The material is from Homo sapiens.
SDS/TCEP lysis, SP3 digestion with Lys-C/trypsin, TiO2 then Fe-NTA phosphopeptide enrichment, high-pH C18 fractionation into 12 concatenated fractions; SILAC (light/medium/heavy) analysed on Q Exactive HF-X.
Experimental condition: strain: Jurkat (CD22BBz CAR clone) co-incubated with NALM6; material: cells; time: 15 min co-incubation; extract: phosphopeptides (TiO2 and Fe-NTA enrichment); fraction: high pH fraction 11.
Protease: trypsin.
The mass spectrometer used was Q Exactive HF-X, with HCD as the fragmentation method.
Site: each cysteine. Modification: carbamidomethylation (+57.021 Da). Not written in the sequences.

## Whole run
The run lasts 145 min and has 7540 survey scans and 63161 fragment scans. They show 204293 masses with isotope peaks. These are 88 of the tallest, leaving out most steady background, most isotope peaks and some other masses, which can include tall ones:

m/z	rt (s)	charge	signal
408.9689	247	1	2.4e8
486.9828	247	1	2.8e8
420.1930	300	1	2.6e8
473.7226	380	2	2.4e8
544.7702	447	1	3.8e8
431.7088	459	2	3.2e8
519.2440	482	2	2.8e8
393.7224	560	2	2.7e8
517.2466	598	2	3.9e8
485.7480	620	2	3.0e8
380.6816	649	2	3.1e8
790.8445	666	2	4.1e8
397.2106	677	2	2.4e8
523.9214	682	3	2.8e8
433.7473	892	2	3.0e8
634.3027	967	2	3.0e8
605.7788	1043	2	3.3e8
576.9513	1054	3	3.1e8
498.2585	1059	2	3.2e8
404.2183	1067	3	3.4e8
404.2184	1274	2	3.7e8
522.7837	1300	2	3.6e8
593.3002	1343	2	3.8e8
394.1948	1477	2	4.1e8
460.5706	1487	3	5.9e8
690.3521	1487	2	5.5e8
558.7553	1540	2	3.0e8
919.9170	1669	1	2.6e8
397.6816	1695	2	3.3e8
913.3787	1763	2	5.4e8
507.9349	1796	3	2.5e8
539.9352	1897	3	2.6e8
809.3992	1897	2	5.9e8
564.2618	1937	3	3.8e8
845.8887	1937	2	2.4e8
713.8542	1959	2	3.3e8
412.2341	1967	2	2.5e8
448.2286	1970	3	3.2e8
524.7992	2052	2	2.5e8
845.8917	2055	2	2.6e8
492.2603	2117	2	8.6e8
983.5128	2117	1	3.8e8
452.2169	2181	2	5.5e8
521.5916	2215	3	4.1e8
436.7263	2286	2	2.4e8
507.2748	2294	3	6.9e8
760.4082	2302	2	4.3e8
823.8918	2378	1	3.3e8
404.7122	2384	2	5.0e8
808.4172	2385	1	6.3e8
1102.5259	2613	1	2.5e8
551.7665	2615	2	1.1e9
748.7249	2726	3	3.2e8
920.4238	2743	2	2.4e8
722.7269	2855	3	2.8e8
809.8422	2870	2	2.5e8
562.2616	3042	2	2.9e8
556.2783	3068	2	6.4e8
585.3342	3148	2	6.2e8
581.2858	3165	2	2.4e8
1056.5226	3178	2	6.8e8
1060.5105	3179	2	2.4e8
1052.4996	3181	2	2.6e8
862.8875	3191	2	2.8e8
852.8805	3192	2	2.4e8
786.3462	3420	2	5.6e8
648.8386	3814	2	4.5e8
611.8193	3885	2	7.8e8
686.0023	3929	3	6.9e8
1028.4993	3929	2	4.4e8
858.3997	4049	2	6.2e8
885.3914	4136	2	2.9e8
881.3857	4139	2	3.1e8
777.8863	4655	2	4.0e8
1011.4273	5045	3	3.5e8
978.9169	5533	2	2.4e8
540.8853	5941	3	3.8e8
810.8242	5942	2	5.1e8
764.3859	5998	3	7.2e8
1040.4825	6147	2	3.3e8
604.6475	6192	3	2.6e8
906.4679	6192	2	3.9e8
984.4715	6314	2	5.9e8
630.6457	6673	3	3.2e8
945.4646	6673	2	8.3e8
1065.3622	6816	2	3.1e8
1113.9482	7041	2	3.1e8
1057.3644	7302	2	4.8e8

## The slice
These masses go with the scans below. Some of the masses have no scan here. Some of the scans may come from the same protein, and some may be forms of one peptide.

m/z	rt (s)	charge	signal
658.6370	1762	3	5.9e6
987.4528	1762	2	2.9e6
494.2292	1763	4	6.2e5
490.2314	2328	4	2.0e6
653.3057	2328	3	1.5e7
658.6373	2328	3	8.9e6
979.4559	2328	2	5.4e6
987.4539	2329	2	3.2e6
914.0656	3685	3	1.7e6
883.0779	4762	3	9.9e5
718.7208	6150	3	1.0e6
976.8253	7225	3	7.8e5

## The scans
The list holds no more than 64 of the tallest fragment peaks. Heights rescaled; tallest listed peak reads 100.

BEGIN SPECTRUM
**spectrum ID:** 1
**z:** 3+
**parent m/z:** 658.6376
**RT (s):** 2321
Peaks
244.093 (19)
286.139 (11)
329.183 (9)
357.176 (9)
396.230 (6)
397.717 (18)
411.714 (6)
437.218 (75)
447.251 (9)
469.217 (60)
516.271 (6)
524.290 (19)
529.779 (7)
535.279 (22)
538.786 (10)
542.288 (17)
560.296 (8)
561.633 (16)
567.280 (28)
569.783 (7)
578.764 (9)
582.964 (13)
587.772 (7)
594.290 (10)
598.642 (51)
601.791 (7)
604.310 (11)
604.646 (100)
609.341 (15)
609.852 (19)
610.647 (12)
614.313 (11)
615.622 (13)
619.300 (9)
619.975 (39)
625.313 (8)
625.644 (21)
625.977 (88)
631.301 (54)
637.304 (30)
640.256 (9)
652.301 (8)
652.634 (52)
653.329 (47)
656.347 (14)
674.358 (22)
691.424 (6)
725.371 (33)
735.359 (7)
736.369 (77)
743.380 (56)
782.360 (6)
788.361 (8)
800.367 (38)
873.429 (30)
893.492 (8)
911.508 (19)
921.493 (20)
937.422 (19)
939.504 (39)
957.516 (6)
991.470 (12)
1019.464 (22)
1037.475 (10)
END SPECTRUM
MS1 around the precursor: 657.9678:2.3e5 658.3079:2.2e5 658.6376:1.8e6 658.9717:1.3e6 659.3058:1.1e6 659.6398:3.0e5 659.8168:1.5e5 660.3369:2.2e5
Putative peptide: EPVR[+6.0201]ADS[+79.9663]PVHM[+15.9949]EQQSR[+6.0201] 0.90
Fragment ions: 625.977 prec-H3PO4³⁺, 736.369 y6-CH4SO, 437.218 y7-CH4SO²⁺, 469.217 y7²⁺, 743.380 b7-H3PO4, 652.634 prec-H2O³⁺, 653.329 y5, 939.504 b9-H3PO4, 800.367 y6, 873.429 y7-CH4SO, 637.304 prec-CH4SO³⁺, 567.280 y9²⁺, 1019.464 b9-H2O, 535.279 y9-CH4SO²⁺, 674.358 b6, 524.290 y4, 937.422 y7, 656.347 b6-H2O, 615.622 y15³⁺, 1037.475 b9, 538.786 b10-H3PO4²⁺, 578.764 b10-H2O²⁺, 587.772 b10²⁺, 601.791 y10-H3PO4²⁺, 396.230 y3, 782.360 y6-H2O

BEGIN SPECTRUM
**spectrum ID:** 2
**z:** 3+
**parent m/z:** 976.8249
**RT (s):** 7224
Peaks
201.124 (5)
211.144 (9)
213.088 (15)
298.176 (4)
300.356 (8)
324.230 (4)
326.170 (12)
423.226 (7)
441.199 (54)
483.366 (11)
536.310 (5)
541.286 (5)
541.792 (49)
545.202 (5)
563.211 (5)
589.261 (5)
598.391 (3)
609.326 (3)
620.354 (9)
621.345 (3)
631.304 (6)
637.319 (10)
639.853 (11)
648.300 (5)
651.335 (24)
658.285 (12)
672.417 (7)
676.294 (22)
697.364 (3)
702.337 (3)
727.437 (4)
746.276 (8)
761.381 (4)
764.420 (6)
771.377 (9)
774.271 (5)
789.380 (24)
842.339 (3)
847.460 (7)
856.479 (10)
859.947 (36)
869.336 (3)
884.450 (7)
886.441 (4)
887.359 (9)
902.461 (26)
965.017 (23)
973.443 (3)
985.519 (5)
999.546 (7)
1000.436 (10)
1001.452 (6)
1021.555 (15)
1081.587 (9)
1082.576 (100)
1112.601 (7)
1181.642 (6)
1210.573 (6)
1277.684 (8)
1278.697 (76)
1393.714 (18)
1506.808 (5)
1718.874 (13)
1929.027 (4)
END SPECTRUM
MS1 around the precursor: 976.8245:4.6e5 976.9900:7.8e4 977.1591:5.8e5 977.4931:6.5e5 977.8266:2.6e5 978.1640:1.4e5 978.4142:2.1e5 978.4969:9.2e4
Putative peptide: LSADS[+79.9663]GYIIPLPDIDPVPEEEDLGK[+4.0251]R[+6.0201] 0.95; else LS[+79.9663]ADSGYIIPLPDIDPVPEEEDLGK[+4.0251]R[+6.0201] 0.05
Fragment ions (best match): 1082.576 y9, 1278.697 y11, 441.199 internal PDID, 541.792 y9²⁺, 859.947 y15²⁺, 902.461 b9-H3PO4, 789.380 b8-H3PO4, 651.335 internal PLPDID, 965.017 y17²⁺, 676.294 b7-H3PO4, 1393.714 y12, 1021.555 y18²⁺, 213.088 internal PD, 1718.874 y15, 326.170 internal LPD, 639.853 y11²⁺, 483.366 y4, 637.319 internal PDIDPV, 1000.436 b9, 856.479 y7, 887.359 b8, 211.144 internal IP, 746.276 a7, 423.226 internal PLPD, 1112.601 b11-H3PO4, 1181.642 y10, 1210.573 b11, 201.124 b2, 985.519 y8, 536.310 internal PLPDI, 774.271 b7, 1506.808 y13, 727.437 y6, 1929.027 y17, 886.441 y23³⁺, 324.230 internal IIP, 598.391 y5, 697.364 y12²⁺, 869.336 b8-H2O

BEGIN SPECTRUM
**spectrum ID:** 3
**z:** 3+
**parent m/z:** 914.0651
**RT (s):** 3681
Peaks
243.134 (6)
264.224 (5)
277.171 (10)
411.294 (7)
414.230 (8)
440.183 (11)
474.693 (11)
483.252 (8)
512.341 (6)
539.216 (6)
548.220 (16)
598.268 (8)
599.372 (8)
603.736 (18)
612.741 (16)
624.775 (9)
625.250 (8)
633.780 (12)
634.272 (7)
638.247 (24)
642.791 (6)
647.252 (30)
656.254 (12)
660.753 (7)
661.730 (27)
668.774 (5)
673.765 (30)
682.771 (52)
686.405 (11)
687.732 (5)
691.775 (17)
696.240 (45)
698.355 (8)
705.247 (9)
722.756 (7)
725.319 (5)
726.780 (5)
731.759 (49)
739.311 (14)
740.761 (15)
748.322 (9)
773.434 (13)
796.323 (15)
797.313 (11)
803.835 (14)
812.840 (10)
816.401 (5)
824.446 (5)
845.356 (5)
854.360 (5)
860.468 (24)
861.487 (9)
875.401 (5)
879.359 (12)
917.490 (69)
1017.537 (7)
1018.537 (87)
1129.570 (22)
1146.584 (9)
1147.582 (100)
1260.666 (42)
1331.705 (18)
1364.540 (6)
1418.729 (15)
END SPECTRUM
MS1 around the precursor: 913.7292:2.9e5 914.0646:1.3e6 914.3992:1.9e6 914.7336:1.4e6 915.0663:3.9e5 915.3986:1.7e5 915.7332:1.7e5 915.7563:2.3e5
Putative peptide: NR[+6.0201]HS[+79.9663]SQT[+79.9663]SEESAIETGSSSSTFIK[+4.0251] 0.60; else NR[+6.0201]HSS[+79.9663]QT[+79.9663]SEESAIETGSSSSTFIK[+4.0251] 0.15; else NR[+6.0201]HS[+79.9663]SQTS[+79.9663]EESAIETGSSSSTFIK[+4.0251] 0.10; else NR[+6.0201]HS[+79.9663]S[+79.9663]QTSEESAIETGSSSSTFIK[+4.0251] 0.10
Fragment ions (best match): 1147.582 y11, 1018.537 y10, 917.490 y9, 731.759 b12-H2O²⁺, 696.240 b11-H2O²⁺, 1260.666 y12, 661.730 b10²⁺, 860.468 y8, 1129.570 y11-H2O, 1331.705 y13, 691.775 b12-H3PO4²⁺, 612.741 b10-H3PO4²⁺, 548.220 b9-H3PO4²⁺, 796.323 b6, 1418.729 y14, 740.761 b12²⁺, 773.434 y7, 879.359 b7-H3PO4, 656.254 b11-H3PO4²⁺, 686.405 y6, 797.313 b13²⁺, 440.183 b7-H3PO4²⁺, 812.840 b14-H3PO4²⁺, 277.171 b2, 705.247 b11²⁺, 748.322 b13-H3PO4²⁺, 483.252 b4-H3PO4, 414.230 b3, 599.372 y5, 411.294 y3, 243.134 internal IE, 512.341 y4, 264.224 y2

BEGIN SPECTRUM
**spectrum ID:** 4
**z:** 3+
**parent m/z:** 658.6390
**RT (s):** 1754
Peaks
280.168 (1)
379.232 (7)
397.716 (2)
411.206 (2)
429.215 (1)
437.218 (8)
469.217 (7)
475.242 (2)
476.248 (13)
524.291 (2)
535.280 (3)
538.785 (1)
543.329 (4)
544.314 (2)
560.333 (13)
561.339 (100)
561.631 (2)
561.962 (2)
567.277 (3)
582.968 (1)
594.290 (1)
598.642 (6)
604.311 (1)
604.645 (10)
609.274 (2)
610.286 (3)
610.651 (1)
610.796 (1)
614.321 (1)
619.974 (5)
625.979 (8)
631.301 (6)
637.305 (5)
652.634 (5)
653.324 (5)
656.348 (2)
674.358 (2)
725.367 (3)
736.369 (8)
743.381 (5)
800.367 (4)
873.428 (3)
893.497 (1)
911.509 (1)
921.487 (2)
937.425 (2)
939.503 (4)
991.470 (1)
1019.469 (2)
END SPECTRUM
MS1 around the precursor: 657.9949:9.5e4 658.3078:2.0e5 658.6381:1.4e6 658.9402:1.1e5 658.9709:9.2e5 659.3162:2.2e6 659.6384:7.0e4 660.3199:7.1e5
Same precursor as scan 1, but 9 min earlier. Shared peaks include that scan's b6, y4, y5, y6, y7, y7²⁺ and y9²⁺.
Putative peptide: EPVR[+6.0201]ADS[+79.9663]PVHM[+15.9949]EQQSR[+6.0201] 0.90
Fragment ions: 625.979 prec-H3PO4³⁺, 437.218 y7-CH4SO²⁺, 736.369 y6-CH4SO, 469.217 y7²⁺, 743.381 b7-H3PO4, 653.324 y5, 637.305 prec-CH4SO³⁺, 652.634 prec-H2O³⁺, 800.367 y6, 939.503 b9-H3PO4, 535.280 y9-CH4SO²⁺, 873.428 y7-CH4SO, 567.277 y9²⁺, 674.358 b6, 1019.469 b9-H2O, 524.291 y4, 937.425 y7, 656.348 b6-H2O, 538.785 b10-H3PO4²⁺, 280.168 b5²⁺

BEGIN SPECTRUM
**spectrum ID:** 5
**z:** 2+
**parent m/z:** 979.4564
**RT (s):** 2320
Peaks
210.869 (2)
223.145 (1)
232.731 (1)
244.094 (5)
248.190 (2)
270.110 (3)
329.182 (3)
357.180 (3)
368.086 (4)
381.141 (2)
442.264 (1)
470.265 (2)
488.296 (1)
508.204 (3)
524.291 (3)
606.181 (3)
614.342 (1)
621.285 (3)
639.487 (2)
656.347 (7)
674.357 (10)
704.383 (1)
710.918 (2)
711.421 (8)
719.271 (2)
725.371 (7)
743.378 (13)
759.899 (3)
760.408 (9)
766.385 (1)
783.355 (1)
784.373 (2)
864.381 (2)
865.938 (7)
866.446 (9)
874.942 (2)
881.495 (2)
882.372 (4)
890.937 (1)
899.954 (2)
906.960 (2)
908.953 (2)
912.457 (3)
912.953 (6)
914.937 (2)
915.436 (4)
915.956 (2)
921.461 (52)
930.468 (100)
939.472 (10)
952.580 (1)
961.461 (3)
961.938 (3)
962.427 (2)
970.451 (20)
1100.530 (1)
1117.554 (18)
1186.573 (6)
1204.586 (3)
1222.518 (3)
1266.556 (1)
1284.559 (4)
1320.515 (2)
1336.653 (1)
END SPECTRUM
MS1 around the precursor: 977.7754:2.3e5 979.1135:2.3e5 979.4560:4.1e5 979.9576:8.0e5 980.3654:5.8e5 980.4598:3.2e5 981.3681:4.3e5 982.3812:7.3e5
Against scan 1, this peptide measures about 15.99 Da lighter. Recurring here: scan 1's b6 and y4. Shifted by that mass: scan 1's y6 to 784.373.
Putative peptide: EPVR[+6.0201]ADS[+79.9663]PVHMEQQSR[+6.0201] 0.90
Fragment ions: 930.468 prec-H3PO4²⁺, 970.451 prec-H2O²⁺, 1117.554 y9, 743.378 b7-H3PO4, 674.357 b6, 866.446 y15-H3PO4²⁺ isotope, 656.347 b6-H2O, 865.938 y15-H3PO4²⁺, 1186.573 y10-H3PO4, 1284.559 y10, 524.291 y4, 784.373 y6, 914.937 y15²⁺, 1336.653 b12-H3PO4, 1266.556 y10-H2O, 1100.530 y9-NH3, 488.296 b4

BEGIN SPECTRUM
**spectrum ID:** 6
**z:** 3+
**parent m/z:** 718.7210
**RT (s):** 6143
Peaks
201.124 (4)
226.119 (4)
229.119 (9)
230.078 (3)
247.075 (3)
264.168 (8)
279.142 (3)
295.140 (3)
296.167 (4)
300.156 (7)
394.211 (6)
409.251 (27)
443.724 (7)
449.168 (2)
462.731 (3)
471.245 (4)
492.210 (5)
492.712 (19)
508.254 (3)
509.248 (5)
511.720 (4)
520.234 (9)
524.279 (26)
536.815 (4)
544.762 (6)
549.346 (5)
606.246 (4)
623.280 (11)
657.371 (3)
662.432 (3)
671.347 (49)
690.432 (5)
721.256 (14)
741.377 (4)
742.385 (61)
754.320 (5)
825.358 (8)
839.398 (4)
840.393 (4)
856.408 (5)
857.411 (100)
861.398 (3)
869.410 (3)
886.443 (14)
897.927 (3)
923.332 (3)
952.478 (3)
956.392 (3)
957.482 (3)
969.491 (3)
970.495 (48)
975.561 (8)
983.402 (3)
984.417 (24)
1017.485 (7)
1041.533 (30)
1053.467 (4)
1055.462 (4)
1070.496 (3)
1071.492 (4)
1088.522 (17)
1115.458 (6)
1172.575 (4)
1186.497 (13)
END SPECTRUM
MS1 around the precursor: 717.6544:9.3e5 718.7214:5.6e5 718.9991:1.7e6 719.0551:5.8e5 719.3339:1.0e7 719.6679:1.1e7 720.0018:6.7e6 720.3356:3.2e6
Putative peptide: QLHVLVPQS[+79.9663]PPTDLPGLTR[+6.0201] 0.35; else something else 0.65
Fragment ions: 975.561 y9, 690.432 b6, 549.346 y5, 536.815 y10²⁺, 662.432 y6

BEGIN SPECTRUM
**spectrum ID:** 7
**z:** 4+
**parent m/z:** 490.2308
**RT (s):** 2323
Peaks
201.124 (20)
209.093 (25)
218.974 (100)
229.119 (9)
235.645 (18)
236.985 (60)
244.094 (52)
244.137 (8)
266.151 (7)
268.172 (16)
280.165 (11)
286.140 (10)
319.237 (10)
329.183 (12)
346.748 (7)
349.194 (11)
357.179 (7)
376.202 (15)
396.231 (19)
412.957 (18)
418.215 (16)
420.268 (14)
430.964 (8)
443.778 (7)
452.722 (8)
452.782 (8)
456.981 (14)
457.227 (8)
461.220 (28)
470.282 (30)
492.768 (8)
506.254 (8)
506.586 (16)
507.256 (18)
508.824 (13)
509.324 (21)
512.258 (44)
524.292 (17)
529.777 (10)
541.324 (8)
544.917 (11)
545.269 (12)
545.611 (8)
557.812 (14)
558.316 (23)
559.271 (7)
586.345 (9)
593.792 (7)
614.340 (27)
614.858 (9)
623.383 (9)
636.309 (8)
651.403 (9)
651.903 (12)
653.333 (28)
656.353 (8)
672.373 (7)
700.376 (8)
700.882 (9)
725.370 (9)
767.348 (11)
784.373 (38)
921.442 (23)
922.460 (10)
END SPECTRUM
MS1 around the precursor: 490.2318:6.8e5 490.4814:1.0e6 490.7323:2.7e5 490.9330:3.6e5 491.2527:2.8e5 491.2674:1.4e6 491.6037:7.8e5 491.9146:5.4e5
Relative to scan 1, this peptide measures about 16.00 Da lighter. Shared peaks include that scan's y3, y4 and y5. Shifted by that mass, divided by the ion's charge: scan 1's y6 to 784.373, y7 to 921.442, y7²⁺ to 461.220.
Putative peptide: EPVR[+6.0201]ADS[+79.9663]PVHMEQQSR[+6.0201] 0.99
Fragment ions: 784.373 y6, 470.282 b4-H2O, 461.220 y7²⁺, 653.333 y5, 209.093 b2-H2O, 921.442 y7, 396.231 y3, 235.645 b4-H2O²⁺, 524.292 y4, 268.172 y2, 349.194 internal R[+6.0201]AD, 280.165 b5²⁺, 544.917 y13³⁺, 767.348 y6-NH3, 656.353 b6-H2O, 636.309 y5-NH3, 541.324 b5-H2O, 593.792 y10-H3PO4²⁺

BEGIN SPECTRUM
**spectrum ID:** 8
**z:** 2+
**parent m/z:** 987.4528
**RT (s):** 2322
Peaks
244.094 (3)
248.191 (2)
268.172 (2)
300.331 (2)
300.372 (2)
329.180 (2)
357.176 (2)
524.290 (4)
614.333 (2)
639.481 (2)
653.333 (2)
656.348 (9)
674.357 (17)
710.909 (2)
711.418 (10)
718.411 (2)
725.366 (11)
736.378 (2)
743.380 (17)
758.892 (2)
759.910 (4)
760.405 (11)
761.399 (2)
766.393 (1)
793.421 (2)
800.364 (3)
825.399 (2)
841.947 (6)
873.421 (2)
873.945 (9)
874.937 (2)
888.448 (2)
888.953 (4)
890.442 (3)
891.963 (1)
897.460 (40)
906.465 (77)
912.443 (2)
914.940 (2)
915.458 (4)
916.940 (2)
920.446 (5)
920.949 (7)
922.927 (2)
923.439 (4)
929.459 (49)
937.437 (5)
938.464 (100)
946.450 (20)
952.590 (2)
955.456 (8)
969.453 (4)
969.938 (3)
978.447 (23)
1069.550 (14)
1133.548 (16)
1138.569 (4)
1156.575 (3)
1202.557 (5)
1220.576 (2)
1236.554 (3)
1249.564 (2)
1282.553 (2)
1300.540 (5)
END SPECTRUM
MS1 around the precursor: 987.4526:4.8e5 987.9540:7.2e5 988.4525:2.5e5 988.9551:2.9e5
Same neutral mass as scan 1, in a different charge state and at about the same time. Recurring here: that scan's b6, y4, y5, y6 and y7.
Putative peptide: EPVR[+6.0201]ADS[+79.9663]PVHM[+15.9949]EQQSR[+6.0201] 0.99
Fragment ions: 938.464 prec-H3PO4²⁺, 978.447 prec-H2O²⁺, 743.380 b7-H3PO4, 674.357 b6, 1133.548 y9, 1069.550 y9-CH4SO, 656.348 b6-H2O, 873.945 y15-H3PO4²⁺, 955.456 prec-CH4SO²⁺, 1300.540 y10, 1202.557 y10-H3PO4, 937.437 y7, 524.290 y4, 1236.554 y10-CH4SO, 800.364 y6, 653.333 y5, 922.927 y15²⁺, 268.172 y2, 1282.553 y10-H2O

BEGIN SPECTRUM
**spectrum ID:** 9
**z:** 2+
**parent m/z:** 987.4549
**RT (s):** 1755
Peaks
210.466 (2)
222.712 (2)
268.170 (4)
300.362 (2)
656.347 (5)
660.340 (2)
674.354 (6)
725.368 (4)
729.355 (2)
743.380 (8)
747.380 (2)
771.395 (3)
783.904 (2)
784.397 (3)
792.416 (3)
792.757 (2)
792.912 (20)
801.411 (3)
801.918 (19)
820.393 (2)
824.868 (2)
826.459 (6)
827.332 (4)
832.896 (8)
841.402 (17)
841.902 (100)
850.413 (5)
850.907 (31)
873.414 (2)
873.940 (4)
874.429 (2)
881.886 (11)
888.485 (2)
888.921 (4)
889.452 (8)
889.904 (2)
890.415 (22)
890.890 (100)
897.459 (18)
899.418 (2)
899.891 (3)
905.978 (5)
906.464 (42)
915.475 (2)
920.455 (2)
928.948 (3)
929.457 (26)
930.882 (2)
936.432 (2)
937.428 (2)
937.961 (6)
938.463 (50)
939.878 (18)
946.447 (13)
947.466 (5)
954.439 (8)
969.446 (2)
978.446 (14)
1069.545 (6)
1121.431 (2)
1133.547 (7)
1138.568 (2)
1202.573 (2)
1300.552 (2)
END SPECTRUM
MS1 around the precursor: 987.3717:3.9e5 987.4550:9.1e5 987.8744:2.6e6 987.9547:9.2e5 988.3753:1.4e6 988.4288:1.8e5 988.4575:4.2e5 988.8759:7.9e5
The same precursor as scan 8, but 9 min earlier. Shared peaks include that scan's b6, y2, y7, y9 and y10.
Putative peptide: EPVR[+6.0201]ADS[+79.9663]PVHM[+15.9949]EQQSR[+6.0201] 0.85; else something else 0.15
Fragment ions: 938.463 prec-H3PO4²⁺, 978.446 prec-H2O²⁺, 743.380 b7-H3PO4, 1133.547 y9, 674.354 b6, 1069.545 y9-CH4SO, 656.347 b6-H2O, 873.940 y15-H3PO4²⁺, 268.170 y2, 1202.573 y10-H3PO4, 937.428 y7, 1300.552 y10, 824.868 y13²⁺

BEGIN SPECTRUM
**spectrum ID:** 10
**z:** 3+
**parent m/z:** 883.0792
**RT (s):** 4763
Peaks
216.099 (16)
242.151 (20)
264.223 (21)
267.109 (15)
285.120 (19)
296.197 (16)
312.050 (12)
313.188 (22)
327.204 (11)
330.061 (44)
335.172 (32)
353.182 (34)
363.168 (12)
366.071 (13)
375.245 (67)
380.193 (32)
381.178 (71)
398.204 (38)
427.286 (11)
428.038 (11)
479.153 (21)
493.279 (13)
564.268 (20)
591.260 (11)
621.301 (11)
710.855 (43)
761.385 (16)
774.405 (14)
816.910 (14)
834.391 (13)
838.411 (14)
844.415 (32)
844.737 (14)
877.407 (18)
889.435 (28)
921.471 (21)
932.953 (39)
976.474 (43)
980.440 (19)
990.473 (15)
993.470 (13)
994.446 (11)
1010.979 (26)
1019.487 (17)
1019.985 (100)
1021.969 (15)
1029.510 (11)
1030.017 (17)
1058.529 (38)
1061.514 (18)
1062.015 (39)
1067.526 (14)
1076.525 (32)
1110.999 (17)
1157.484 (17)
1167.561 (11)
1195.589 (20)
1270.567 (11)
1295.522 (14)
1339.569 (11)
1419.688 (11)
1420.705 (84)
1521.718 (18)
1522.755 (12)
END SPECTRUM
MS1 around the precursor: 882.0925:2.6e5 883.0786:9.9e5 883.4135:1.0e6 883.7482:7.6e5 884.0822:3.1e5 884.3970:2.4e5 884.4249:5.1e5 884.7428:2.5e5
Putative peptide: QSS[+79.9663]LLSSSGAQTPGAHHFMSEYLK[+4.0251] 0.75; else QS[+79.9663]SLLSSSGAQTPGAHHFMSEYLK[+4.0251] 0.20
Fragment ions (best match): 1019.985 y19²⁺, 1420.705 y12, 976.474 y18²⁺, 710.855 y12²⁺, 932.953 y17²⁺, 1058.529 y8, 398.204 b4-H3PO4, 1076.525 y20²⁺, 889.435 y16²⁺, 1010.979 y19-H2O²⁺, 264.223 y2, 921.471 y7, 479.153 b4-NH3, 1195.589 y9, 285.120 b3-H3PO4, 877.407 prec-NH3³⁺, 216.099 b2, 761.385 y13²⁺, 774.405 y6, 1067.526 y20-H2O²⁺, 366.071 b3-NH3, 591.260 b5-H2O, 427.286 y3

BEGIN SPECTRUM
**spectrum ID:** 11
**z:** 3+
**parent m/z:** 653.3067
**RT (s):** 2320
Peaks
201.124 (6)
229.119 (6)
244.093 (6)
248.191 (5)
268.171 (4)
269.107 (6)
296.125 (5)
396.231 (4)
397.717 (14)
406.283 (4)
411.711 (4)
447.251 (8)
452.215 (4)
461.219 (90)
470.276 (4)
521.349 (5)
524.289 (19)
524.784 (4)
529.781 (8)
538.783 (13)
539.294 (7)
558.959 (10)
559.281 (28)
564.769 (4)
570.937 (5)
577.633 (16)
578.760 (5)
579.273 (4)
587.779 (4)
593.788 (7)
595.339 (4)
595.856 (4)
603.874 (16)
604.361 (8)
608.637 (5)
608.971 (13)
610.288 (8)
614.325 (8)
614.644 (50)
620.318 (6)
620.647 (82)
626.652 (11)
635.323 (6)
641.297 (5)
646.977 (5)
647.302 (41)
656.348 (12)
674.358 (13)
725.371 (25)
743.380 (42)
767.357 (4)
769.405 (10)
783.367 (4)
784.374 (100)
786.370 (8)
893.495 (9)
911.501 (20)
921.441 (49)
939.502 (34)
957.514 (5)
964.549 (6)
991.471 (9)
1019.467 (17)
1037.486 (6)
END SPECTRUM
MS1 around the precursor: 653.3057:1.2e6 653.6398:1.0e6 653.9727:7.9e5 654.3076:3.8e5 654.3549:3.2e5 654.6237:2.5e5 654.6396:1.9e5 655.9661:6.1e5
Same neutral mass as scan 5, at another charge and at about the same time. Recurring here: scan 5's b6, y4 and y6.
Putative peptide: EPVR[+6.0201]ADS[+79.9663]PVHMEQQSR[+6.0201] 0.90
Fragment ions: 784.374 y6, 461.219 y7²⁺, 620.647 prec-H3PO4³⁺, 921.441 y7, 743.380 b7-H3PO4, 647.302 prec-H2O³⁺, 939.502 b9-H3PO4, 559.281 y9²⁺, 524.289 y4, 1019.467 b9-H2O, 538.783 b10-H3PO4²⁺, 674.358 b6, 656.348 b6-H2O, 610.288 y15³⁺, 593.788 y10-H3PO4²⁺, 269.107 internal HM, 1037.486 b9, 635.323 y5-H2O, 396.231 y3, 452.215 y7-H2O²⁺, 268.171 y2

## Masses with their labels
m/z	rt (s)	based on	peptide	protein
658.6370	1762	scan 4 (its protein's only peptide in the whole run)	EPVR[+6.0201]ADS[+79.9663]PVHM[+15.9949]EQQSR[+6.0201]	MED26 (rests on one peptide)
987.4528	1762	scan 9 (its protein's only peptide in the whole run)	EPVR[+6.0201]ADS[+79.9663]PVHM[+15.9949]EQQSR[+6.0201]	MED26 (rests on one peptide)
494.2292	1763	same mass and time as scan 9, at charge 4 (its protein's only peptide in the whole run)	EPVR[+6.0201]ADS[+79.9663]PVHM[+15.9949]EQQSR[+6.0201]	MED26 (rests on one peptide)
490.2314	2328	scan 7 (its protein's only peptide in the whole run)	EPVR[+6.0201]ADS[+79.9663]PVHMEQQSR[+6.0201]	MED26 (rests on one peptide)
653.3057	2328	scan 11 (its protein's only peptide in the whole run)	EPVR[+6.0201]ADS[+79.9663]PVHMEQQSR[+6.0201]	MED26 (rests on one peptide)
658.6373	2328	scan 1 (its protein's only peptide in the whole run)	EPVR[+6.0201]ADS[+79.9663]PVHM[+15.9949]EQQSR[+6.0201]	MED26 (rests on one peptide)
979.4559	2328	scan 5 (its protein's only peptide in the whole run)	EPVR[+6.0201]ADS[+79.9663]PVHMEQQSR[+6.0201]	MED26 (rests on one peptide)
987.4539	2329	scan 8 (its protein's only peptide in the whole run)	EPVR[+6.0201]ADS[+79.9663]PVHM[+15.9949]EQQSR[+6.0201]	MED26 (rests on one peptide)
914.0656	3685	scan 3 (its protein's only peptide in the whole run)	NR[+6.0201]HS[+79.9663]SQT[+79.9663]SEESAIETGSSSSTFIK[+4.0251] (site uncertain)	PDGFRA (rests on one peptide)
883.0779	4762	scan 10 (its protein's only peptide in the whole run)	QSS[+79.9663]LLSSSGAQTPGAHHFMSEYLK[+4.0251] (site uncertain)	MED26 (rests on one peptide)
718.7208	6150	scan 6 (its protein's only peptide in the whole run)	QLHVLVPQS[+79.9663]PPTDLPGLTR[+6.0201] (only a guess)	MED26, if the peptide is right (rests on one peptide)
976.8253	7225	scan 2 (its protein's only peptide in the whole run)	LSADS[+79.9663]GYIIPLPDIDPVPEEEDLGK[+4.0251]R[+6.0201] (site uncertain)	PDGFRA (rests on one peptide)

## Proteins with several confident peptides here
- Scans 1, 4, 5, 7, 8, 9, 10 and 11: 2 peptides of Mediator of RNA polymerase II transcription subunit 26 (MED26, O95402). These scans cover residues 441-456 and 493-516 of its 600 residues. Scan 6 may belong here too.
- Scans 2 and 3: 2 peptides of Platelet-derived growth factor receptor alpha (PDGFRA, P16234). These scans cover residues 1012-1061 of its 1089 residues.